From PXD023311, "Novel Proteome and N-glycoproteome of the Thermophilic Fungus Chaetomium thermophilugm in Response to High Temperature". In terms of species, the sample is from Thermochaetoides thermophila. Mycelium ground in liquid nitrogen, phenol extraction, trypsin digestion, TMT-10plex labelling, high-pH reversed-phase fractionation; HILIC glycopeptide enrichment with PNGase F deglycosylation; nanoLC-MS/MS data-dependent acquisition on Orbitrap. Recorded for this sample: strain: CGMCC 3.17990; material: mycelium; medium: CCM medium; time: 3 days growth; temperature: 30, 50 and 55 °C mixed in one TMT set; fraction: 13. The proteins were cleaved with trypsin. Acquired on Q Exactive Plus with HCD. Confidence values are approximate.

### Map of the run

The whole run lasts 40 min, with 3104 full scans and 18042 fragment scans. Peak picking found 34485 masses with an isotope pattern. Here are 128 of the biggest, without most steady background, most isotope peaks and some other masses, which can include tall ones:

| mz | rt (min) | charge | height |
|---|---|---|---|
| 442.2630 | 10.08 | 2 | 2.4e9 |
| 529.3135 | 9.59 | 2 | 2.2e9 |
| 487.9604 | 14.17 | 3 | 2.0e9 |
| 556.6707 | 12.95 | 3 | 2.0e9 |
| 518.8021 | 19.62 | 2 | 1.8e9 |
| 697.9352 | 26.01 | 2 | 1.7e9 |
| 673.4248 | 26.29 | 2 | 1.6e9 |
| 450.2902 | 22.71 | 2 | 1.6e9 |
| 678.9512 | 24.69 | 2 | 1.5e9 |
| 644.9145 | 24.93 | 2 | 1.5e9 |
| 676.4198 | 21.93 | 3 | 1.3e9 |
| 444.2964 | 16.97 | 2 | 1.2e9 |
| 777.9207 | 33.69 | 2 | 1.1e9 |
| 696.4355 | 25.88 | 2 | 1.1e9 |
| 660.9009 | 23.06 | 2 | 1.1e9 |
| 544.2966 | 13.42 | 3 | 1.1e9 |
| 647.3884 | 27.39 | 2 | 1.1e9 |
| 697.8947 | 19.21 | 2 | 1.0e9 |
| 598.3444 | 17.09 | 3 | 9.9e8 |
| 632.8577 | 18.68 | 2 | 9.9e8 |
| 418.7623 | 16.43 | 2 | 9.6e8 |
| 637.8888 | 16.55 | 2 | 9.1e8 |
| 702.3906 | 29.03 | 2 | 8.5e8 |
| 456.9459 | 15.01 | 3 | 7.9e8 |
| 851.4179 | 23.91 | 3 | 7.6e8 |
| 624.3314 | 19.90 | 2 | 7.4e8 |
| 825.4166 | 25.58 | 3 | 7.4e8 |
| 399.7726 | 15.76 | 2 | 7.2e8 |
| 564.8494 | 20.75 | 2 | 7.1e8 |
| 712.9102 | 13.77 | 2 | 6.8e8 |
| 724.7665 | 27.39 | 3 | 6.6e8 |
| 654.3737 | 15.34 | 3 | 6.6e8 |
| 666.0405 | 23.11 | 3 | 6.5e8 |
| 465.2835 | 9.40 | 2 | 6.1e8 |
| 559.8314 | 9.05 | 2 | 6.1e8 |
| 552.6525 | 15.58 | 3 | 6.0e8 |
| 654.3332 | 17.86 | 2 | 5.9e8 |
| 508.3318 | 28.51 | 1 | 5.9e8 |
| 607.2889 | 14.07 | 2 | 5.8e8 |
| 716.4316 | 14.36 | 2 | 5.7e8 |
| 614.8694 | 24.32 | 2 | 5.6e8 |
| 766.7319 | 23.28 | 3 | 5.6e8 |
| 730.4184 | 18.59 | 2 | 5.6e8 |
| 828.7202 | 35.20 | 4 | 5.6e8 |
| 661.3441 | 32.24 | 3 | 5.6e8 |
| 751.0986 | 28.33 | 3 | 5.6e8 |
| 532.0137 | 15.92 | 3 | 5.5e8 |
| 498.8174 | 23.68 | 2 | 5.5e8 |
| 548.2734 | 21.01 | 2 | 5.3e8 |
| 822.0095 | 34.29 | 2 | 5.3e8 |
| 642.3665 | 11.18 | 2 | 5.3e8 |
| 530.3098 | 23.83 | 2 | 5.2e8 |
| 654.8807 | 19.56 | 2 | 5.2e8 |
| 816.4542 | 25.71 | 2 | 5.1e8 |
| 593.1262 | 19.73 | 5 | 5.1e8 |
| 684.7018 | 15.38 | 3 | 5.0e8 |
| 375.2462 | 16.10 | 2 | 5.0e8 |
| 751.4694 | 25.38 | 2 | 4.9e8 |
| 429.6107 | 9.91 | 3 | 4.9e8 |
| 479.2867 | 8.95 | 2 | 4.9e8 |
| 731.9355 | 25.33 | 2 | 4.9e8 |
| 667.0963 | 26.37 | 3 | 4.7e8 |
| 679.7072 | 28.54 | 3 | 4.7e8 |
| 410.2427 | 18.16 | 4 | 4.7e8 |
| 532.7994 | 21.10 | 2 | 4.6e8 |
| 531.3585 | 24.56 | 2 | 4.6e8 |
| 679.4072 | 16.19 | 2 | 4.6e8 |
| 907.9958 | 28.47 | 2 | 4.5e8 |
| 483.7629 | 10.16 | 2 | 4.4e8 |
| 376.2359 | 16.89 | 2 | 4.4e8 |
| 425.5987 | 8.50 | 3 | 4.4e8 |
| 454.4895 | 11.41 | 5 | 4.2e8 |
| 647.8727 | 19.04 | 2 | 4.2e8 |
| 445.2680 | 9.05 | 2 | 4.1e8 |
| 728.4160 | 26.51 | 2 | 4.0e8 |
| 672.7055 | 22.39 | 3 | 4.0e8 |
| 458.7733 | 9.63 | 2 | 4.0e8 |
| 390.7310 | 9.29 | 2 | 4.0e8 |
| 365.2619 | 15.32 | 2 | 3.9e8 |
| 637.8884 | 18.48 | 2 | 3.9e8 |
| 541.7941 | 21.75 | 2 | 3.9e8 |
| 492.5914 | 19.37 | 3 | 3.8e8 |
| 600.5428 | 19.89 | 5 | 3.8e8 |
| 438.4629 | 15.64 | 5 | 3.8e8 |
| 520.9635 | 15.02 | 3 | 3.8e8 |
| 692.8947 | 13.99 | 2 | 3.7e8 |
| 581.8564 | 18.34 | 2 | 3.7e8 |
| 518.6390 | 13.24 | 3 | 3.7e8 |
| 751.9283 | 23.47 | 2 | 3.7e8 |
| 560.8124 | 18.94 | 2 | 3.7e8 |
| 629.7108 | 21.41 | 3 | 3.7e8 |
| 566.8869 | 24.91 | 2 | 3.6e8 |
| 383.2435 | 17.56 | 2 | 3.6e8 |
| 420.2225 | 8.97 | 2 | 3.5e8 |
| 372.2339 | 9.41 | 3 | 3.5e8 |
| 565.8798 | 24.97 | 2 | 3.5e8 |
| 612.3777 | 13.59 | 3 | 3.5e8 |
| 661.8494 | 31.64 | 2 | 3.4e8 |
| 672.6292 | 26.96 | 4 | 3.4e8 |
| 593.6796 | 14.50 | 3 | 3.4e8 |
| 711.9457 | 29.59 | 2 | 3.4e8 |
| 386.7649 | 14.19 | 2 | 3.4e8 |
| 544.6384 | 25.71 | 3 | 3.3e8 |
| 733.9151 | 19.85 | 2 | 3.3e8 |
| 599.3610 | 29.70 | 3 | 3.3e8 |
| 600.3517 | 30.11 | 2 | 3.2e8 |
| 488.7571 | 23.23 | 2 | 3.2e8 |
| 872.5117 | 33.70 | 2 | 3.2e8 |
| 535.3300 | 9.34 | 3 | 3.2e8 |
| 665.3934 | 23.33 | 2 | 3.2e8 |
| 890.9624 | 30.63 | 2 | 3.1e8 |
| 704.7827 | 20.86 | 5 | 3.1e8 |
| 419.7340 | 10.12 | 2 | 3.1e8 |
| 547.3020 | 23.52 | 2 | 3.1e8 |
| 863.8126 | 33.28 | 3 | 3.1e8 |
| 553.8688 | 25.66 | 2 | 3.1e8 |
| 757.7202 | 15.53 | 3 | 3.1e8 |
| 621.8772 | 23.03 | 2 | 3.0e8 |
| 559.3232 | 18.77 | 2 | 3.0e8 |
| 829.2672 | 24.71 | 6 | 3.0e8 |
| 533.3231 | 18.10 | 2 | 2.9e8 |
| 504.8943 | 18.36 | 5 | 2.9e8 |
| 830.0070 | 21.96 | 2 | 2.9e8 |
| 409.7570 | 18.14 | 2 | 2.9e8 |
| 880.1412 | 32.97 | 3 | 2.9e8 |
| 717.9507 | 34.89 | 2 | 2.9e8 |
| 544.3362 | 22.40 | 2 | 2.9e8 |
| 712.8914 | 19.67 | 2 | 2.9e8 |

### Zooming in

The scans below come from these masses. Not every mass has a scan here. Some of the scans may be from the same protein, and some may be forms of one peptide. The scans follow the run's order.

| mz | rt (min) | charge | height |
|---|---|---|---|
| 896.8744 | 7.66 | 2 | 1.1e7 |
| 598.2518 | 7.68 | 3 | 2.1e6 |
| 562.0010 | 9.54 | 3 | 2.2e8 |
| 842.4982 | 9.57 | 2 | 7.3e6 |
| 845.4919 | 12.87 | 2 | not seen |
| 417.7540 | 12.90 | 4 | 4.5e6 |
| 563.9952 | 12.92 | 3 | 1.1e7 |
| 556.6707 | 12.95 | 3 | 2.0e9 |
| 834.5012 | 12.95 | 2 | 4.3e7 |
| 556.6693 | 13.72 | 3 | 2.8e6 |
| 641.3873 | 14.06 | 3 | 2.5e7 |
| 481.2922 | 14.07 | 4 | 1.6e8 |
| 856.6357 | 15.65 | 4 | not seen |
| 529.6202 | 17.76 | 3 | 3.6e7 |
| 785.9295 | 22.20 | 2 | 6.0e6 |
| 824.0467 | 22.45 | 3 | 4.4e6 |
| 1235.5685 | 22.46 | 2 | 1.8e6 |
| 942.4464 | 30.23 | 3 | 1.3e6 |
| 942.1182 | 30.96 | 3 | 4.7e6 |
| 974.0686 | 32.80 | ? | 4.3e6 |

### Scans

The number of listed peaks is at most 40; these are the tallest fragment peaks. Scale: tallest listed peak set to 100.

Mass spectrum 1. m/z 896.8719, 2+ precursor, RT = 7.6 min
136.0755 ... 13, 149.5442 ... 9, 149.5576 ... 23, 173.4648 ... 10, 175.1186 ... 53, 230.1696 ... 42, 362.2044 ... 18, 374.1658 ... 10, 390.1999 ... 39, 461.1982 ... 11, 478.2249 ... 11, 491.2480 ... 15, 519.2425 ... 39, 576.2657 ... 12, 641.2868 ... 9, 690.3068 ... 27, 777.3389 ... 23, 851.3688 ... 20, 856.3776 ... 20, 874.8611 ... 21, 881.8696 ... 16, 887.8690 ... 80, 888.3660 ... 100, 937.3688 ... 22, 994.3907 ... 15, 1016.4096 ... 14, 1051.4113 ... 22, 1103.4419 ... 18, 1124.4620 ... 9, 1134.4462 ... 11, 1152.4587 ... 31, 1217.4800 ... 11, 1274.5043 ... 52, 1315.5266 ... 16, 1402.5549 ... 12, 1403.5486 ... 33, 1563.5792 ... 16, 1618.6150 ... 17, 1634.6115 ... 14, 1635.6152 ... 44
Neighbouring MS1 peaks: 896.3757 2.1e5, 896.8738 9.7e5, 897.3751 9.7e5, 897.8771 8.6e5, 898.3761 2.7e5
Best match: (tmt)-C(cam)EGNSC(cam)GGTYSSER
Confidence: high, 99%
Identified fragments:
136.0755 ... 13 imm. Y, 149.5442 ... 9 n/a, 149.5576 ... 23 n/a, 173.4648 ... 10 n/a, 175.1186 ... 53 y1, 230.1696 ... 42 intact tag, 362.2044 ... 18 a1, 374.1658 ... 10 y3-NH3, 390.1999 ... 39 b1, 461.1982 ... 11 y4-NH3, 478.2249 ... 11 y4, 491.2480 ... 15 a2, 519.2425 ... 39 b2, 576.2657 ... 12 b3, 641.2868 ... 9 y5, 690.3068 ... 27 b4, 777.3389 ... 23 b5, 851.3688 ... 20 n/a, 856.3776 ... 20 y8, 874.8611 ... 21 n/a, 881.8696 ... 16 n/a, 887.8690 ... 80 prec-H2O 2+, 888.3660 ... 100 prec-NH3 2+, 937.3688 ... 22 b6, 994.3907 ... 15 b7, 1016.4096 ... 14 y9, 1051.4113 ... 22 b8, 1103.4419 ... 18 y10, 1124.4620 ... 9 a9, 1134.4462 ... 11 b9-H2O, 1152.4587 ... 31 b9, 1217.4800 ... 11 y11, 1274.5043 ... 52 y12, 1315.5266 ... 16 b10, 1402.5549 ... 12 b11, 1403.5486 ... 33 y13, 1563.5792 ... 16 n/a, 1618.6150 ... 17 b13, 1634.6115 ... 14 n/a, 1635.6152 ... 44 n/a

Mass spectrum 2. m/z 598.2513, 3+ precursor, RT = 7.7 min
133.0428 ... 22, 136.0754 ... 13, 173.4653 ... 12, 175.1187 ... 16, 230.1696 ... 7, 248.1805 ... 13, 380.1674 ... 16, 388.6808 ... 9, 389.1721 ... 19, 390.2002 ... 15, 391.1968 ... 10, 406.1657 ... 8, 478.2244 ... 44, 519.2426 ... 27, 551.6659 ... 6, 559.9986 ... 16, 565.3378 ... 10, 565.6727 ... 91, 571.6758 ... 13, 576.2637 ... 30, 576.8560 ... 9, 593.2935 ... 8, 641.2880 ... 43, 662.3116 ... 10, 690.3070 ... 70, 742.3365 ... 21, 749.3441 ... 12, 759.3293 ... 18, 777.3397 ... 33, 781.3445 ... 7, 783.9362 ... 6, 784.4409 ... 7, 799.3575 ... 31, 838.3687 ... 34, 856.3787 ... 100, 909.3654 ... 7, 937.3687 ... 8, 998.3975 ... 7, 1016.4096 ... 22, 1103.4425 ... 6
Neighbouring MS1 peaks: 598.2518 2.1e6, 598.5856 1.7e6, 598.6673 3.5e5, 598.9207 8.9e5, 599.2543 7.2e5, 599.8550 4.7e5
Same neutral mass as scan 1, in a different charge state and at about the same time. The peaks in common include scan 1's b5, b6, y1, y4, y5, y8, y9 and y10.
Best match: (tmt)-C(cam)EGNSC(cam)GGTYSSER
Confidence: high, 99%
Identified fragments:
133.0428 ... 22 imm. C(cam), 136.0754 ... 13 imm. Y, 173.4653 ... 12 n/a, 175.1187 ... 16 y1, 230.1696 ... 7 intact tag, 248.1805 ... 13 n/a, 380.1674 ... 16 n/a, 388.6808 ... 9 n/a, 389.1721 ... 19 n/a, 390.2002 ... 15 b1, 391.1968 ... 10 y3, 406.1657 ... 8 n/a, 478.2244 ... 44 y4, 519.2426 ... 27 b2, 551.6659 ... 6 n/a, 559.9986 ... 16 n/a, 565.3378 ... 10 n/a, 565.6727 ... 91 n/a, 571.6758 ... 13 n/a, 576.2637 ... 30 b3, 576.8560 ... 9 n/a, 593.2935 ... 8 n/a, 641.2880 ... 43 y5, 662.3116 ... 10 a4, 690.3070 ... 70 b4, 742.3365 ... 21 y6, 749.3441 ... 12 a5, 759.3293 ... 18 b5-H2O, 777.3397 ... 33 b5, 781.3445 ... 7 y7-H2O, 783.9362 ... 6 n/a, 784.4409 ... 7 n/a, 799.3575 ... 31 y7, 838.3687 ... 34 y8-H2O, 856.3787 ... 100 y8, 909.3654 ... 7 n/a, 937.3687 ... 8 b6, 998.3975 ... 7 y9-H2O, 1016.4096 ... 22 y9, 1103.4425 ... 6 y10

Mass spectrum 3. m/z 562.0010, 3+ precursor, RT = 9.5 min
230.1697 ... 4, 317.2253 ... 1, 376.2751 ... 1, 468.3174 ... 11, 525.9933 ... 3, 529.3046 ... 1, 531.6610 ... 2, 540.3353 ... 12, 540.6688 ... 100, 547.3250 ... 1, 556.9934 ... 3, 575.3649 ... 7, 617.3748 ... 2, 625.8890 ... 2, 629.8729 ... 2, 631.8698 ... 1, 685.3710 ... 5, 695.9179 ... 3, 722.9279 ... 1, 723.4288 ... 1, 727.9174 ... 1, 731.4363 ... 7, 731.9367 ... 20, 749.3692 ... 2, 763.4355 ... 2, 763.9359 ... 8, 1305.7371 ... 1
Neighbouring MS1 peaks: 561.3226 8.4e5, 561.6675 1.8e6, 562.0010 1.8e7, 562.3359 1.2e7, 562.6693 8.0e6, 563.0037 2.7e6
Best match: (tmt)-GM(ox)TVDTTK(tmt)K(tmt)
Confidence: fairly high, 90%
Identified fragments:
230.1697 ... 4 intact tag, 317.2253 ... 1 n/a, 376.2751 ... 1 y1, 468.3174 ... 11 y4 2+, 525.9933 ... 3 n/a, 529.3046 ... 1 n/a, 531.6610 ... 2 n/a, 540.3353 ... 12 n/a, 540.6688 ... 100 prec-CH4SO 3+, 547.3250 ... 1 n/a, 556.9934 ... 3 n/a, 575.3649 ... 7 y6 2+, 617.3748 ... 2 y7-NH3 2+, 625.8890 ... 2 y7 2+, 629.8729 ... 2 n/a, 631.8698 ... 1 n/a, 685.3710 ... 5 b5-CH4SO, 695.9179 ... 3 n/a, 722.9279 ... 1 n/a, 723.4288 ... 1 n/a, 727.9174 ... 1 n/a, 731.4363 ... 7 n/a, 731.9367 ... 20 n/a, 749.3692 ... 2 b5, 763.4355 ... 2 n/a, 763.9359 ... 8 n/a, 1305.7371 ... 1 n/a

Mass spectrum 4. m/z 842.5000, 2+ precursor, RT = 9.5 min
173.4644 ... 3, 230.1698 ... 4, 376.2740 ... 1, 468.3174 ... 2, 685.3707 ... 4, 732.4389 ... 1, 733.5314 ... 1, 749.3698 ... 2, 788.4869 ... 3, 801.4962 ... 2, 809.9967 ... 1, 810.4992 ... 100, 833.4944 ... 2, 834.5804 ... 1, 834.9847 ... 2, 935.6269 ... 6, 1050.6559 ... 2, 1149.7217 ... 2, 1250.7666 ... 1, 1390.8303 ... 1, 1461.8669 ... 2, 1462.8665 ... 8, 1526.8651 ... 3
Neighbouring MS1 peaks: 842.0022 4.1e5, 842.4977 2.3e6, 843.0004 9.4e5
The same neutral mass as scan 3, at another charge and at about the same time. The peaks in common include that scan's b5, y1 and y4 2+.
Best match: (tmt)-GM(ox)TVDTTK(tmt)K(tmt)
Confidence: fairly high, 90%
Identified fragments:
173.4644 ... 3 n/a, 230.1698 ... 4 intact tag, 376.2740 ... 1 y1, 468.3174 ... 2 y4 2+, 685.3707 ... 4 b5-CH4SO, 732.4389 ... 1 n/a, 733.5314 ... 1 y2, 749.3698 ... 2 b5, 788.4869 ... 3 n/a, 801.4962 ... 2 n/a, 809.9967 ... 1 n/a, 810.4992 ... 100 prec-CH4SO 2+, 833.4944 ... 2 prec-H2O 2+, 834.5804 ... 1 y3, 834.9847 ... 2 n/a, 935.6269 ... 6 y4, 1050.6559 ... 2 y5, 1149.7217 ... 2 y6, 1250.7666 ... 1 y7, 1390.8303 ... 1 n/a, 1461.8669 ... 2 n/a, 1462.8665 ... 8 n/a, 1526.8651 ... 3 n/a

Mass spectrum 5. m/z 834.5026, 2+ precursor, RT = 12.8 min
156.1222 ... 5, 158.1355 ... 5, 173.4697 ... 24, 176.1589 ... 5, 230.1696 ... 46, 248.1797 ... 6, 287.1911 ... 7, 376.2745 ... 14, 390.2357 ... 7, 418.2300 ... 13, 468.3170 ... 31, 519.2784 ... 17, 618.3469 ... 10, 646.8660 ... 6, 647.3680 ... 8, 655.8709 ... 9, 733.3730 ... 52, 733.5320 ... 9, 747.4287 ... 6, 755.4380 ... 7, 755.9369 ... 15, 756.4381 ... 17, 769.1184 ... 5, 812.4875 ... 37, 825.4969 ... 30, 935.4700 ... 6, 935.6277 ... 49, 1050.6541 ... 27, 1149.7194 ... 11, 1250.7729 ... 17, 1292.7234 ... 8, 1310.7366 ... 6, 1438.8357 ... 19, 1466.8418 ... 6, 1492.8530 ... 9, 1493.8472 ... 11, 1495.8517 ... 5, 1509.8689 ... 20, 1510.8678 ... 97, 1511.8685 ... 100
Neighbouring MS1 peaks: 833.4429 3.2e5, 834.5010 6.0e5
Relative to scan 3, the neutral mass is about 15.99 Da lighter. Recurring here: that scan's y1 and y4 2+. Moved by the same mass: scan 3's b5 to 733.3730.
Best match: (tmt)-GMTVDTTK(tmt)K(tmt)
Confidence: high, 99%
Identified fragments:
156.1222 ... 5 n/a, 158.1355 ... 5 n/a, 173.4697 ... 24 n/a, 176.1589 ... 5 n/a, 230.1696 ... 46 intact tag, 248.1797 ... 6 n/a, 287.1911 ... 7 b1, 376.2745 ... 14 y1, 390.2357 ... 7 a2, 418.2300 ... 13 b2, 468.3170 ... 31 y4 2+, 519.2784 ... 17 b3, 618.3469 ... 10 b4, 646.8660 ... 6 b8 2+, 647.3680 ... 8 b8 2+ M+1, 655.8709 ... 9 n/a, 733.3730 ... 52 b5, 733.5320 ... 9 y2, 747.4287 ... 6 n/a, 755.4380 ... 7 n/a, 755.9369 ... 15 n/a, 756.4381 ... 17 n/a, 769.1184 ... 5 n/a, 812.4875 ... 37 n/a, 825.4969 ... 30 prec-H2O 2+, 935.4700 ... 6 b7, 935.6277 ... 49 y4, 1050.6541 ... 27 y5, 1149.7194 ... 11 y6, 1250.7729 ... 17 y7, 1292.7234 ... 8 b8, 1310.7366 ... 6 n/a, 1438.8357 ... 19 n/a, 1466.8418 ... 6 n/a, 1492.8530 ... 9 n/a, 1493.8472 ... 11 n/a, 1495.8517 ... 5 n/a, 1509.8689 ... 20 n/a, 1510.8678 ... 97 n/a, 1511.8685 ... 100 n/a

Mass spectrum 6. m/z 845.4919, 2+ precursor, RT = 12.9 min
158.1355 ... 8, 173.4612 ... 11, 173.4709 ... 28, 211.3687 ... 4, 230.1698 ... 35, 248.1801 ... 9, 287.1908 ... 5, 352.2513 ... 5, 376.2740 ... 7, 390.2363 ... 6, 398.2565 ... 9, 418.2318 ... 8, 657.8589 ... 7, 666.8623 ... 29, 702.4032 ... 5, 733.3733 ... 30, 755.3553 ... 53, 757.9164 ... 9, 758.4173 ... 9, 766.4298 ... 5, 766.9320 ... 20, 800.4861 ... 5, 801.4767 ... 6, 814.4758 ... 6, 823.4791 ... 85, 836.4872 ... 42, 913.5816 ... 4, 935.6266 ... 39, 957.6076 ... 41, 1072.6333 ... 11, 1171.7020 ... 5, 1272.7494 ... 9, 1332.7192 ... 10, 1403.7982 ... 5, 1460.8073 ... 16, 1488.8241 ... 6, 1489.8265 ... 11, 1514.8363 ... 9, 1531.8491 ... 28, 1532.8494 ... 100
Against scan 5, this peptide measures about 21.98 Da heavier. The peaks in common include scan 5's b1, b2, y1 and y4. Moved by the same mass, divided by the ion's charge: scan 5's b5 to 755.3553, b8 2+ to 657.8589, y5 to 1072.6333, y6 to 1171.7020, y7 to 1272.7494.
Best match: (tmt)-GMTVDTTK(tmt)K(tmt) with a sodium ion in place of a proton (+21.982 Da) (unlocalised)
Confidence: fairly high, 90%
Identified fragments:
158.1355 ... 8 n/a, 173.4612 ... 11 n/a, 173.4709 ... 28 n/a, 211.3687 ... 4 n/a, 230.1698 ... 35 intact tag, 248.1801 ... 9 n/a, 287.1908 ... 5 b1, 352.2513 ... 5 n/a, 376.2740 ... 7 y1, 390.2363 ... 6 a2, 398.2565 ... 9 n/a, 418.2318 ... 8 b2, 657.8589 ... 7 b8 2+, 666.8623 ... 29 n/a, 702.4032 ... 5 y8 2+, 733.3733 ... 30 n/a, 755.3553 ... 53 b5, 757.9164 ... 9 n/a, 758.4173 ... 9 n/a, 766.4298 ... 5 n/a, 766.9320 ... 20 n/a, 800.4861 ... 5 n/a, 801.4767 ... 6 n/a, 814.4758 ... 6 n/a, 823.4791 ... 85 n/a, 836.4872 ... 42 prec-H2O 2+, 913.5816 ... 4 n/a, 935.6266 ... 39 y4, 957.6076 ... 41 n/a, 1072.6333 ... 11 y5, 1171.7020 ... 5 y6, 1272.7494 ... 9 y7, 1332.7192 ... 10 n/a, 1403.7982 ... 5 y8, 1460.8073 ... 16 n/a, 1488.8241 ... 6 n/a, 1489.8265 ... 11 n/a, 1514.8363 ... 9 n/a, 1531.8491 ... 28 n/a, 1532.8494 ... 100 n/a

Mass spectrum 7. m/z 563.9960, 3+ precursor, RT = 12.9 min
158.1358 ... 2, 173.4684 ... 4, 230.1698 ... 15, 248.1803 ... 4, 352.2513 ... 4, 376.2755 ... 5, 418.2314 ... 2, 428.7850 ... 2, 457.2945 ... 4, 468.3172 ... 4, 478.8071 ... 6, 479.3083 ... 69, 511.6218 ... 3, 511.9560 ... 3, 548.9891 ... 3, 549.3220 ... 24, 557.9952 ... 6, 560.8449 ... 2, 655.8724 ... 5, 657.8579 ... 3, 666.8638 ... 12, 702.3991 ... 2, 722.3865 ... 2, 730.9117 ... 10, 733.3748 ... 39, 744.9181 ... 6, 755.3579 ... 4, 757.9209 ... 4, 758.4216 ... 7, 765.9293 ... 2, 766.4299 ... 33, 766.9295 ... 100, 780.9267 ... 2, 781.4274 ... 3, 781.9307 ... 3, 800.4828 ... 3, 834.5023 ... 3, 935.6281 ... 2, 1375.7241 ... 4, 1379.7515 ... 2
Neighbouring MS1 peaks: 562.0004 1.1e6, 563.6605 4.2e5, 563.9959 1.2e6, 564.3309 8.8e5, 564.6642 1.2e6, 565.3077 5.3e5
Best match: (tmt)-GMTVDTTK(tmt)K(tmt), carrying a sodium ion in place of a proton (+21.982 Da) at an undetermined site
Confidence: low, 40%
Identified fragments:
158.1358 ... 2 n/a, 173.4684 ... 4 n/a, 230.1698 ... 15 intact tag, 248.1803 ... 4 n/a, 352.2513 ... 4 n/a, 376.2755 ... 5 y1, 418.2314 ... 2 b2, 428.7850 ... 2 n/a, 457.2945 ... 4 n/a, 468.3172 ... 4 y4 2+, 478.8071 ... 6 n/a, 479.3083 ... 69 n/a, 511.6218 ... 3 n/a, 511.9560 ... 3 n/a, 548.9891 ... 3 n/a, 549.3220 ... 24 n/a, 557.9952 ... 6 prec-H2O 3+, 560.8449 ... 2 n/a, 655.8724 ... 5 n/a, 657.8579 ... 3 b8 2+, 666.8638 ... 12 n/a, 702.3991 ... 2 y8 2+, 722.3865 ... 2 n/a, 730.9117 ... 10 n/a, 733.3748 ... 39 n/a, 744.9181 ... 6 n/a, 755.3579 ... 4 b5, 757.9209 ... 4 n/a, 758.4216 ... 7 n/a, 765.9293 ... 2 n/a, 766.4299 ... 33 n/a, 766.9295 ... 100 n/a, 780.9267 ... 2 n/a, 781.4274 ... 3 n/a, 781.9307 ... 3 n/a, 800.4828 ... 3 n/a, 834.5023 ... 3 n/a, 935.6281 ... 2 y4, 1375.7241 ... 4 n/a, 1379.7515 ... 2 n/a

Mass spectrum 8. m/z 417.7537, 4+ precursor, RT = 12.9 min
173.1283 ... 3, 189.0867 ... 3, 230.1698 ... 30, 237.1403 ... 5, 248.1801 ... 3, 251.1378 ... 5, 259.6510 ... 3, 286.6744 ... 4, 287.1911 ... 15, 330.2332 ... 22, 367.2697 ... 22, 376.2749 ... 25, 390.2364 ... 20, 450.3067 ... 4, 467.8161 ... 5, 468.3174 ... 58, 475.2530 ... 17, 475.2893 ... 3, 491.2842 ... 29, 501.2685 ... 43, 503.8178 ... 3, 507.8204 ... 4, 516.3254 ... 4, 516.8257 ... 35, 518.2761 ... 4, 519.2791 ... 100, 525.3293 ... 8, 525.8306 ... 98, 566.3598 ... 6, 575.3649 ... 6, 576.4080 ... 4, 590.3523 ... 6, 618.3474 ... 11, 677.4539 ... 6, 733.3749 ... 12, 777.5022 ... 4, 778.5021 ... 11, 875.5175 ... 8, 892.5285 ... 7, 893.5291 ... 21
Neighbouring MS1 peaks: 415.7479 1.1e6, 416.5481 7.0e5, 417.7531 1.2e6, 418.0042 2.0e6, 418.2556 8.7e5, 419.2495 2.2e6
Same neutral mass as scan 5, at another charge and at about the same time. Recurring here: scan 5's b1, b3, b4, b5, y1 and y4 2+.
Best match: (tmt)-GMTVDTTK(tmt)K(tmt)
Confidence: high, 99%
Identified fragments:
173.1283 ... 3 n/a, 189.0867 ... 3 n/a, 230.1698 ... 30 intact tag, 237.1403 ... 5 n/a, 248.1801 ... 3 n/a, 251.1378 ... 5 n/a, 259.6510 ... 3 n/a, 286.6744 ... 4 n/a, 287.1911 ... 15 b1, 330.2332 ... 22 n/a, 367.2697 ... 22 y2 2+, 376.2749 ... 25 y1, 390.2364 ... 20 a2, 450.3067 ... 4 n/a, 467.8161 ... 5 n/a, 468.3174 ... 58 y4 2+, 475.2530 ... 17 n/a, 475.2893 ... 3 n/a, 491.2842 ... 29 a3, 501.2685 ... 43 b3-H2O, 503.8178 ... 3 n/a, 507.8204 ... 4 n/a, 516.3254 ... 4 n/a, 516.8257 ... 35 y5-H2O 2+, 518.2761 ... 4 n/a, 519.2791 ... 100 b3, 525.3293 ... 8 n/a, 525.8306 ... 98 y5 2+, 566.3598 ... 6 y6-H2O 2+, 575.3649 ... 6 y6 2+, 576.4080 ... 4 n/a, 590.3523 ... 6 a4, 618.3474 ... 11 b4, 677.4539 ... 6 n/a, 733.3749 ... 12 b5, 777.5022 ... 4 n/a, 778.5021 ... 11 n/a, 875.5175 ... 8 n/a, 892.5285 ... 7 n/a, 893.5291 ... 21 n/a

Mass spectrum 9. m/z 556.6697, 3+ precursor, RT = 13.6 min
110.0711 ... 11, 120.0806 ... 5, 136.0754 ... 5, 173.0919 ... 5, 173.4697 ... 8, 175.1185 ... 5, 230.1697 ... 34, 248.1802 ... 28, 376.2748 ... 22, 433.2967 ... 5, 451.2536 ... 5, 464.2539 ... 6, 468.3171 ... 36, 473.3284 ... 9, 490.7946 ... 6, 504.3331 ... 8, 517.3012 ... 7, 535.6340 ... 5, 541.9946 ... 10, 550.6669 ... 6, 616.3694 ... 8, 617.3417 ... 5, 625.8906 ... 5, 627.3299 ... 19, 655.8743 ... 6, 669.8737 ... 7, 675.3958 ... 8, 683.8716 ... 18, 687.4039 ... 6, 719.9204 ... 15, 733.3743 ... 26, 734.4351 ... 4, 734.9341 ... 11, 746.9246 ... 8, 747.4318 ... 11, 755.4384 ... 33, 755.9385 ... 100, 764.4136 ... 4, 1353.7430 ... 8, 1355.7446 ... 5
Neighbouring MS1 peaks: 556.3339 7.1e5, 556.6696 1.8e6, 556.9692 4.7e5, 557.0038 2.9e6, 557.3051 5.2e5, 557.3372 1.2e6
Same neutral mass as scan 8, at another charge. Shared peaks include scan 8's b5, y1 and y4 2+.
Best match: (tmt)-GMTVDTTK(tmt)K(tmt)
Confidence: fairly high, 90%
Identified fragments:
110.0711 ... 11 n/a, 120.0806 ... 5 n/a, 136.0754 ... 5 n/a, 173.0919 ... 5 n/a, 173.4697 ... 8 n/a, 175.1185 ... 5 n/a, 230.1697 ... 34 intact tag, 248.1802 ... 28 n/a, 376.2748 ... 22 y1, 433.2967 ... 5 n/a, 451.2536 ... 5 n/a, 464.2539 ... 6 n/a, 468.3171 ... 36 y4 2+, 473.3284 ... 9 n/a, 490.7946 ... 6 n/a, 504.3331 ... 8 n/a, 517.3012 ... 7 n/a, 535.6340 ... 5 n/a, 541.9946 ... 10 n/a, 550.6669 ... 6 prec-H2O 3+, 616.3694 ... 8 n/a, 617.3417 ... 5 n/a, 625.8906 ... 5 y7 2+, 627.3299 ... 19 n/a, 655.8743 ... 6 n/a, 669.8737 ... 7 n/a, 675.3958 ... 8 n/a, 683.8716 ... 18 n/a, 687.4039 ... 6 n/a, 719.9204 ... 15 n/a, 733.3743 ... 26 b5, 734.4351 ... 4 n/a, 734.9341 ... 11 n/a, 746.9246 ... 8 n/a, 747.4318 ... 11 n/a, 755.4384 ... 33 n/a, 755.9385 ... 100 n/a, 764.4136 ... 4 n/a, 1353.7430 ... 8 n/a, 1355.7446 ... 5 n/a

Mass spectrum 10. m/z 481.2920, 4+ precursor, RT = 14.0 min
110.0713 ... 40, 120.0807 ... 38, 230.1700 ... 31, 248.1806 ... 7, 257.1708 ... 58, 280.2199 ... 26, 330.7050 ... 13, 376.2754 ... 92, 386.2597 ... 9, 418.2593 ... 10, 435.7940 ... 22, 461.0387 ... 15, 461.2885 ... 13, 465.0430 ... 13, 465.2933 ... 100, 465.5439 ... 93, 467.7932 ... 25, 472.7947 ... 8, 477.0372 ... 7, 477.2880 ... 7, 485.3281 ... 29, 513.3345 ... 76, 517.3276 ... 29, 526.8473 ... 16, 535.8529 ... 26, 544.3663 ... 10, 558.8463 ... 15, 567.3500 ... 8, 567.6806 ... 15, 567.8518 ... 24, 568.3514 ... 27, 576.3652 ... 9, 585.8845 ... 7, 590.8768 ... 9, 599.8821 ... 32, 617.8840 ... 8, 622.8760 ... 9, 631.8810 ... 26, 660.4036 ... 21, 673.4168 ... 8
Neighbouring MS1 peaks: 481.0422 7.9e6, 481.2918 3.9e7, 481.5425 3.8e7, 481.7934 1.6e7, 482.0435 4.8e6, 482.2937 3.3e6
Best match: (tmt)-K(tmt)M(ox)TVVTQFHK(tmt)
Confidence: high, 99%
Identified fragments:
110.0713 ... 40 imm. H, 120.0807 ... 38 imm. F, 230.1700 ... 31 intact tag, 248.1806 ... 7 n/a, 257.1708 ... 58 y2 2+, 280.2199 ... 26 n/a, 330.7050 ... 13 y3 2+, 376.2754 ... 92 y1, 386.2597 ... 9 n/a, 418.2593 ... 10 b3 2+, 435.7940 ... 22 n/a, 461.0387 ... 15 n/a, 461.2885 ... 13 n/a, 465.0430 ... 13 n/a, 465.2933 ... 100 prec-CH4SO 4+, 465.5439 ... 93 prec-CH4SO 4+ M+1, 467.7932 ... 25 b4 2+, 472.7947 ... 8 n/a, 477.0372 ... 7 prec-NH3 4+, 477.2880 ... 7 prec-NH3 4+ M+1, 485.3281 ... 29 n/a, 513.3345 ... 76 y2, 517.3276 ... 29 b5 2+, 526.8473 ... 16 n/a, 535.8529 ... 26 n/a, 544.3663 ... 10 n/a, 558.8463 ... 15 b6-H2O 2+, 567.3500 ... 8 n/a, 567.6806 ... 15 n/a, 567.8518 ... 24 b6 2+, 568.3514 ... 27 b6 2+ M+1, 576.3652 ... 9 n/a, 585.8845 ... 7 n/a, 590.8768 ... 9 n/a, 599.8821 ... 32 n/a, 617.8840 ... 8 n/a, 622.8760 ... 9 b7-H2O 2+, 631.8810 ... 26 b7 2+, 660.4036 ... 21 y3, 673.4168 ... 8 n/a

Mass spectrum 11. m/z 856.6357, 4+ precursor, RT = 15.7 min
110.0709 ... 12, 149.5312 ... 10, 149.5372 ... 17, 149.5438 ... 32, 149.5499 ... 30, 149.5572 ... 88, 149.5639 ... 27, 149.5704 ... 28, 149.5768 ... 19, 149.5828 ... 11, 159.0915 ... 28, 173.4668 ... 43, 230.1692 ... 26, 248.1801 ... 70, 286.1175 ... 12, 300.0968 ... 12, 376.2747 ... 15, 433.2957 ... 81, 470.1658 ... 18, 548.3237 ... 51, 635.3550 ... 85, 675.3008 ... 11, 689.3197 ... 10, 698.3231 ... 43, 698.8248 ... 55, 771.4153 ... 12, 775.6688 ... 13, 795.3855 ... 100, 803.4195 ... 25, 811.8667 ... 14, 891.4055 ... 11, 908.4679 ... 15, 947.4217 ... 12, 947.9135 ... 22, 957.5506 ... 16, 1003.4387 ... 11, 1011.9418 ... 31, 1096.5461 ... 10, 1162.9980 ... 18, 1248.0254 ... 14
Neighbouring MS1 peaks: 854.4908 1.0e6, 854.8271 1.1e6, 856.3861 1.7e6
Best match: (tmt)-WTHTVSGSTNC(cam)YTGN(deam)EWDTSIC(cam)SDGK(tmt) selected as M+1
Confidence: medium, 70%
Lower-ranked matches: (tmt)-WTHTVSGSTN(deam)C(cam)YTGNEWDTSIC(cam)SDGK(tmt) selected as M+1 - very low, 15%; (tmt)-WTHTVSGSTNC(cam)YTGNEWDTSIC(cam)SDGK(tmt) selected as M+2 - very low, 5%
A deamidated peptide is hard to tell from a heavier isotope of the unmodified one.
Identified fragments (best match):
110.0709 ... 12 imm. H, 149.5312 ... 10 n/a, 149.5372 ... 17 n/a, 149.5438 ... 32 n/a, 149.5499 ... 30 n/a, 149.5572 ... 88 n/a, 149.5639 ... 27 n/a, 149.5704 ... 28 n/a, 149.5768 ... 19 n/a, 149.5828 ... 11 n/a, 159.0915 ... 28 imm. W, 173.4668 ... 43 n/a, 230.1692 ... 26 intact tag, 248.1801 ... 70 n/a, 286.1175 ... 12 n/a, 300.0968 ... 12 n/a, 376.2747 ... 15 y1, 433.2957 ... 81 y2, 470.1658 ... 18 n/a, 548.3237 ... 51 y3, 635.3550 ... 85 y4, 675.3008 ... 11 n/a, 689.3197 ... 10 n/a, 698.3231 ... 43 n/a, 698.8248 ... 55 n/a, 771.4153 ... 12 n/a, 775.6688 ... 13 n/a, 795.3855 ... 100 y5, 803.4195 ... 25 n/a, 811.8667 ... 14 n/a, 891.4055 ... 11 b14 2+, 908.4679 ... 15 y6, 947.4217 ... 12 n/a, 947.9135 ... 22 n/a, 957.5506 ... 16 n/a, 1003.4387 ... 11 n/a, 1011.9418 ... 31 n/a, 1096.5461 ... 10 y8, 1162.9980 ... 18 n/a, 1248.0254 ... 14 n/a

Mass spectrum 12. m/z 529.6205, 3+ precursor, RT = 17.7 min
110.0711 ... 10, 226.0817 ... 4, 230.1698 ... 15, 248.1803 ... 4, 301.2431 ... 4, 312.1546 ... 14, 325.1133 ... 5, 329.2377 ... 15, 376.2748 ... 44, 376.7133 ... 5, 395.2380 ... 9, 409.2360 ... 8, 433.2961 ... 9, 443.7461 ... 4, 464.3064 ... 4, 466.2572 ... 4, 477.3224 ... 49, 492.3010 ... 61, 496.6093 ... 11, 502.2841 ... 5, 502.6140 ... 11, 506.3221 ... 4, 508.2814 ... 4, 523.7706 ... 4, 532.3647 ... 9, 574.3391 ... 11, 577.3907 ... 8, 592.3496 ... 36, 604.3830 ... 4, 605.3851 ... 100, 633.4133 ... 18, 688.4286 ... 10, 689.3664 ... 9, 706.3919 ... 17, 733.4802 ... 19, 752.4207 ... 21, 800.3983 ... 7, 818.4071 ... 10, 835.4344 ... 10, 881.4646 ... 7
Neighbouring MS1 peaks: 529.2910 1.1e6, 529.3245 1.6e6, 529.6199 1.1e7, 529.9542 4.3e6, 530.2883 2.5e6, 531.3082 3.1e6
Best match: (tmt)-VYLM(ox)ENDTK(tmt)
Confidence: high, 99%
Identified fragments:
110.0711 ... 10 n/a, 226.0817 ... 4 n/a, 230.1698 ... 15 intact tag, 248.1803 ... 4 n/a, 301.2431 ... 4 a1, 312.1546 ... 14 n/a, 325.1133 ... 5 n/a, 329.2377 ... 15 b1, 376.2748 ... 44 y1, 376.7133 ... 5 n/a, 395.2380 ... 9 n/a, 409.2360 ... 8 n/a, 433.2961 ... 9 n/a, 443.7461 ... 4 n/a, 464.3064 ... 4 a2, 466.2572 ... 4 n/a, 477.3224 ... 49 y2, 492.3010 ... 61 b2, 496.6093 ... 11 n/a, 502.2841 ... 5 n/a, 502.6140 ... 11 n/a, 506.3221 ... 4 n/a, 508.2814 ... 4 n/a, 523.7706 ... 4 n/a, 532.3647 ... 9 n/a, 574.3391 ... 11 y3-H2O, 577.3907 ... 8 a3, 592.3496 ... 36 y3, 604.3830 ... 4 n/a, 605.3851 ... 100 b3, 633.4133 ... 18 n/a, 688.4286 ... 10 n/a, 689.3664 ... 9 y4-NH3, 706.3919 ... 17 y4, 733.4802 ... 19 n/a, 752.4207 ... 21 b4, 800.3983 ... 7 n/a, 818.4071 ... 10 y5-NH3, 835.4344 ... 10 y5, 881.4646 ... 7 b5

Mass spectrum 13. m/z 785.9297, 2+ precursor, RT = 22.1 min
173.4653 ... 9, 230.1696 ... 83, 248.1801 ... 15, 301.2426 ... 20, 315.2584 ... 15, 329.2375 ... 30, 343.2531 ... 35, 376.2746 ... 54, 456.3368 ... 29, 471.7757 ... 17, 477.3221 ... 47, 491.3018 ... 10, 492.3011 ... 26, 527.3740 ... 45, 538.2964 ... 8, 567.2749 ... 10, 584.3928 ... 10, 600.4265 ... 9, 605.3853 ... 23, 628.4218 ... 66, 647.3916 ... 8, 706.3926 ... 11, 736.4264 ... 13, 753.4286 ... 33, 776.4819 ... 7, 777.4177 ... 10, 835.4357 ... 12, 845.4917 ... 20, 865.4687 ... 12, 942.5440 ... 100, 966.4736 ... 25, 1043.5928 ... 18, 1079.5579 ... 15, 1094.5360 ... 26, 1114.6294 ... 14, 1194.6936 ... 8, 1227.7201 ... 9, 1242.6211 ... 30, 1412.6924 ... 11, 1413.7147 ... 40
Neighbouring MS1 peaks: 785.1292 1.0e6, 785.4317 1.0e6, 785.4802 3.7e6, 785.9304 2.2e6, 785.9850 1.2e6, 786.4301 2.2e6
Relative to scan 12, the neutral mass is about 15.99 Da lighter. The peaks in common include that scan's b1, b2, b3, y1, y2, y4 and y5. Moved by the same mass: scan 12's b4 to 736.4264, b5 to 865.4687.
Best match: (tmt)-VYLMENDTK(tmt)
Confidence: high, 99%
Identified fragments:
173.4653 ... 9 n/a, 230.1696 ... 83 intact tag, 248.1801 ... 15 n/a, 301.2426 ... 20 a1, 315.2584 ... 15 n/a, 329.2375 ... 30 b1, 343.2531 ... 35 n/a, 376.2746 ... 54 y1, 456.3368 ... 29 n/a, 471.7757 ... 17 n/a, 477.3221 ... 47 y2, 491.3018 ... 10 n/a, 492.3011 ... 26 b2, 527.3740 ... 45 n/a, 538.2964 ... 8 n/a, 567.2749 ... 10 n/a, 584.3928 ... 10 n/a, 600.4265 ... 9 n/a, 605.3853 ... 23 b3, 628.4218 ... 66 n/a, 647.3916 ... 8 n/a, 706.3926 ... 11 y4, 736.4264 ... 13 b4, 753.4286 ... 33 n/a, 776.4819 ... 7 n/a, 777.4177 ... 10 prec-NH3 2+, 835.4357 ... 12 y5, 845.4917 ... 20 n/a, 865.4687 ... 12 b5, 942.5440 ... 100 n/a, 966.4736 ... 25 y6, 1043.5928 ... 18 n/a, 1079.5579 ... 15 y7, 1094.5360 ... 26 b7, 1114.6294 ... 14 n/a, 1194.6936 ... 8 n/a, 1227.7201 ... 9 n/a, 1242.6211 ... 30 y8, 1412.6924 ... 11 n/a, 1413.7147 ... 40 n/a
Likely also present: (tmt)-LLATPPTGVDK(tmt), 2+, precursor 785.48. Ions: b2 456.3368, y2 491.3018, b3 527.3740, b4 628.4218, y4 647.3916, y6 845.4917, y7 942.5440, y8 1043.5928, y9 1114.6294, b10 1194.6936, y10 1227.7201

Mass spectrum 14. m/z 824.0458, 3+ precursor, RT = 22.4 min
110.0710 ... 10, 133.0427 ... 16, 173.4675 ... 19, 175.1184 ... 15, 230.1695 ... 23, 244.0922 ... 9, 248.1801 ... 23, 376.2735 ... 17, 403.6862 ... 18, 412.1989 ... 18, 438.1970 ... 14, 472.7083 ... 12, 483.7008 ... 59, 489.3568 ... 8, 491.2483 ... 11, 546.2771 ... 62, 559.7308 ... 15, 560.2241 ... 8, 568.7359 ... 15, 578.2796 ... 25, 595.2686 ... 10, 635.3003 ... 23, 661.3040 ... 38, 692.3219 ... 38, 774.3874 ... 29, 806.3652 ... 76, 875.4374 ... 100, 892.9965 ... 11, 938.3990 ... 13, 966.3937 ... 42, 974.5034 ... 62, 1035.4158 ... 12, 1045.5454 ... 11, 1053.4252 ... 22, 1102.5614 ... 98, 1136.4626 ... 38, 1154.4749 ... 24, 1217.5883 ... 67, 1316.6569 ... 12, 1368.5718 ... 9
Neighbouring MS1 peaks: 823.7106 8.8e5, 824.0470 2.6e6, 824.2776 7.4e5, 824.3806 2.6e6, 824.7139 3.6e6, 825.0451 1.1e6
Best match: (tmt)-C(cam)TSGGNC(cam)STVN(deam)GAVTIDANWR
Confidence: high, 99%
Identified fragments:
110.0710 ... 10 n/a, 133.0427 ... 16 imm. C(cam), 173.4675 ... 19 n/a, 175.1184 ... 15 y1, 230.1695 ... 23 intact tag, 244.0922 ... 9 int(N(deam)GA), 248.1801 ... 23 n/a, 376.2735 ... 17 n/a, 403.6862 ... 18 n/a, 412.1989 ... 18 n/a, 438.1970 ... 14 n/a, 472.7083 ... 12 n/a, 483.7008 ... 59 n/a, 489.3568 ... 8 n/a, 491.2483 ... 11 b2, 546.2771 ... 62 y4, 559.7308 ... 15 n/a, 560.2241 ... 8 n/a, 568.7359 ... 15 n/a, 578.2796 ... 25 b3, 595.2686 ... 10 n/a, 635.3003 ... 23 b4, 661.3040 ... 38 y5, 692.3219 ... 38 b5, 774.3874 ... 29 y6, 806.3652 ... 76 b6, 875.4374 ... 100 y7, 892.9965 ... 11 n/a, 938.3990 ... 13 a7, 966.3937 ... 42 b7, 974.5034 ... 62 y8, 1035.4158 ... 12 b8-H2O, 1045.5454 ... 11 y9, 1053.4252 ... 22 b8, 1102.5614 ... 98 y10, 1136.4626 ... 38 b9-H2O, 1154.4749 ... 24 b9, 1217.5883 ... 67 y11, 1316.6569 ... 12 y12, 1368.5718 ... 9 b11

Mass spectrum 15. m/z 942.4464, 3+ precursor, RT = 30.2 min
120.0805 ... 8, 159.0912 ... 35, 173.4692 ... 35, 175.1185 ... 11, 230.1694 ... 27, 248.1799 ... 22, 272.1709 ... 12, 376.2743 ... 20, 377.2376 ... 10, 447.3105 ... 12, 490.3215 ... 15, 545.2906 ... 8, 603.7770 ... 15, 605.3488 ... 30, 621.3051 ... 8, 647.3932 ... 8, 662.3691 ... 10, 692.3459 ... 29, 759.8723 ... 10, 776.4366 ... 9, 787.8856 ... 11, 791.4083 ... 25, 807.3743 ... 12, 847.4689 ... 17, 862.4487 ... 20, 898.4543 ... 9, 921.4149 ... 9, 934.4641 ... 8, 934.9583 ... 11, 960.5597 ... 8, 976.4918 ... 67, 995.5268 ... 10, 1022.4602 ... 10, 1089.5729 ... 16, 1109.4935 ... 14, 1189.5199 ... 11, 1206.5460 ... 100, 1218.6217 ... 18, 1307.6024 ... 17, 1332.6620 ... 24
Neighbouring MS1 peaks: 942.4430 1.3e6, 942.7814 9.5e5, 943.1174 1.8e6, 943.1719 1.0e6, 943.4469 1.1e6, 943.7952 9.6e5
Best match: (tmt)-FIN(deam)GEANIENWTPSTNDANAGFGR
Confidence: high, 99%
Identified fragments:
120.0805 ... 8 imm. F, 159.0912 ... 35 imm. W, 173.4692 ... 35 n/a, 175.1185 ... 11 y1, 230.1694 ... 27 intact tag, 248.1799 ... 22 n/a, 272.1709 ... 12 n/a, 376.2743 ... 20 n/a, 377.2376 ... 10 b1, 447.3105 ... 12 n/a, 490.3215 ... 15 b2, 545.2906 ... 8 n/a, 603.7770 ... 15 y12 2+, 605.3488 ... 30 b3, 621.3051 ... 8 y6, 647.3932 ... 8 n/a, 662.3691 ... 10 b4, 692.3459 ... 29 y7, 759.8723 ... 10 n/a, 776.4366 ... 9 n/a, 787.8856 ... 11 n/a, 791.4083 ... 25 b5, 807.3743 ... 12 y8, 847.4689 ... 17 n/a, 862.4487 ... 20 b6, 898.4543 ... 9 n/a, 921.4149 ... 9 y9, 934.4641 ... 8 n/a, 934.9583 ... 11 n/a, 960.5597 ... 8 n/a, 976.4918 ... 67 b7, 995.5268 ... 10 n/a, 1022.4602 ... 10 y10, 1089.5729 ... 16 b8, 1109.4935 ... 14 y11, 1189.5199 ... 11 y12-NH3, 1206.5460 ... 100 y12, 1218.6217 ... 18 b9, 1307.6024 ... 17 y13, 1332.6620 ... 24 b10

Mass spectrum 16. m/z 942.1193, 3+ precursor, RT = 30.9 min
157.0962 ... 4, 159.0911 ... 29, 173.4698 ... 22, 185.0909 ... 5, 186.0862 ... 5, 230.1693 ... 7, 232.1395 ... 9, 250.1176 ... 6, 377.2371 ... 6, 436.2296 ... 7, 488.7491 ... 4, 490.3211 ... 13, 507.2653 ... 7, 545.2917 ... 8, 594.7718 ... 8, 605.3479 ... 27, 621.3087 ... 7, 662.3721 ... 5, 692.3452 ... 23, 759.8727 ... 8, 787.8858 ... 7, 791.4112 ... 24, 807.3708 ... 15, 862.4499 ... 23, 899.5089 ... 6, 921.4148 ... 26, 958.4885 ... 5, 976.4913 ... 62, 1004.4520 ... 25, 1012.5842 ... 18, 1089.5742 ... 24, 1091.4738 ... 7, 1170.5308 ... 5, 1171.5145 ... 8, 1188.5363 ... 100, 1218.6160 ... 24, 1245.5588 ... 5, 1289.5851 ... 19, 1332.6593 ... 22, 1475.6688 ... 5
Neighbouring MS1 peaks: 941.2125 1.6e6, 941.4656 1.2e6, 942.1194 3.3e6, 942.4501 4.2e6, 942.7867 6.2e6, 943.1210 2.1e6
Compared with scan 15, this peptide measures about 0.98 Da lighter. Shared peaks include that scan's b1, b2, y6, y7, y8 and y9.
Best match: (tmt)-FINGEANIENWTPSTNDANAGFGR
Confidence: fairly high, 90%
Identified fragments:
157.0962 ... 4 int(PS-CO), 159.0911 ... 29 imm. W, 173.4698 ... 22 n/a, 185.0909 ... 5 int(PS), 186.0862 ... 5 int(AN), 230.1693 ... 7 intact tag, 232.1395 ... 9 y2, 250.1176 ... 6 n/a, 377.2371 ... 6 b1, 436.2296 ... 7 y4, 488.7491 ... 4 n/a, 490.3211 ... 13 b2, 507.2653 ... 7 y5, 545.2917 ... 8 n/a, 594.7718 ... 8 y12-H2O 2+, 605.3479 ... 27 n/a, 621.3087 ... 7 y6, 662.3721 ... 5 n/a, 692.3452 ... 23 y7, 759.8727 ... 8 n/a, 787.8858 ... 7 n/a, 791.4112 ... 24 n/a, 807.3708 ... 15 y8, 862.4499 ... 23 n/a, 899.5089 ... 6 n/a, 921.4148 ... 26 y9, 958.4885 ... 5 b7-NH3, 976.4913 ... 62 n/a, 1004.4520 ... 25 y10-H2O, 1012.5842 ... 18 n/a, 1089.5742 ... 24 n/a, 1091.4738 ... 7 y11-H2O, 1170.5308 ... 5 n/a, 1171.5145 ... 8 n/a, 1188.5363 ... 100 y12-H2O, 1218.6160 ... 24 n/a, 1245.5588 ... 5 n/a, 1289.5851 ... 19 y13-H2O, 1332.6593 ... 22 n/a, 1475.6688 ... 5 y14-H2O

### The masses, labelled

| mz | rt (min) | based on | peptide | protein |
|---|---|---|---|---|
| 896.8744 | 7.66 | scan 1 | (tmt)-C(cam)EGNSC(cam)GGTYSSER | Glucanase (G0S477) |
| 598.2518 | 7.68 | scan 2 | (tmt)-C(cam)EGNSC(cam)GGTYSSER | Glucanase (G0S477) |
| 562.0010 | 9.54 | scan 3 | (tmt)-GM(ox)TVDTTK(tmt)K(tmt) | Glucanase (G0S477) |
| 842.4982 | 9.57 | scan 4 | (tmt)-GM(ox)TVDTTK(tmt)K(tmt) | Glucanase (G0S477) |
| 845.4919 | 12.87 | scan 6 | (tmt)-GMTVDTTK(tmt)K(tmt), carrying a sodium ion in place of a proton (+21.982 Da) at an undetermined site | Glucanase (G0S477) |
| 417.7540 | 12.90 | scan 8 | (tmt)-GMTVDTTK(tmt)K(tmt) | Glucanase (G0S477) |
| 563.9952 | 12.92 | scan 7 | (tmt)-GMTVDTTK(tmt)K(tmt) plus a sodium ion in place of a proton (+21.982 Da), site not determined (only a guess) | Glucanase (G0S477), if the peptide is right |
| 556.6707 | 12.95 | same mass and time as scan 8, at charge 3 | (tmt)-GMTVDTTK(tmt)K(tmt) | Glucanase (G0S477) |
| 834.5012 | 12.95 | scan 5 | (tmt)-GMTVDTTK(tmt)K(tmt) | Glucanase (G0S477) |
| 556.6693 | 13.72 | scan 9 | (tmt)-GMTVDTTK(tmt)K(tmt) | Glucanase (G0S477) |
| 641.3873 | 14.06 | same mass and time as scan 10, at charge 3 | (tmt)-K(tmt)M(ox)TVVTQFHK(tmt) | Glucanase (G0S477) |
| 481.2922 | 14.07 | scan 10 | (tmt)-K(tmt)M(ox)TVVTQFHK(tmt) | Glucanase (G0S477) |
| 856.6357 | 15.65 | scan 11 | (tmt)-WTHTVSGSTNC(cam)YTGN(deam)EWDTSIC(cam)SDGK(tmt) selected as M+1 (uncertain) | Glucanase (G0S477) |
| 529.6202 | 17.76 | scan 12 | (tmt)-VYLM(ox)ENDTK(tmt) | Glucanase (G0S477) |
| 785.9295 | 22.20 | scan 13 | (tmt)-VYLMENDTK(tmt) | Glucanase (G0S477) |
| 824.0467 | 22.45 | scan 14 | (tmt)-C(cam)TSGGNC(cam)STVN(deam)GAVTIDANWR | Glucanase (G0S477) |
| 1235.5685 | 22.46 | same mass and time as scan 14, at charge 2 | (tmt)-C(cam)TSGGNC(cam)STVN(deam)GAVTIDANWR | Glucanase (G0S477) |
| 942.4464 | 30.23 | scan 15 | (tmt)-FIN(deam)GEANIENWTPSTNDANAGFGR | Glucanase (G0S477) |
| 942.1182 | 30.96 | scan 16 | (tmt)-FINGEANIENWTPSTNDANAGFGR | Glucanase (G0S477) |
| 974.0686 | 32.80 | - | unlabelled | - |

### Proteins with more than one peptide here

- Scans 1, 2, 3, 4, 5, 6, 8, 9, 10, 11, 12, 13, 14, 15 and 16: 7 peptides of Glucanase (CTHT_0031000, G0S477, Chaetomium thermophilum). These scans cover residues 37-83, 127-135, 201-224, 257-270 and 296-313 of its 530 residues. Scan 7 may belong here too.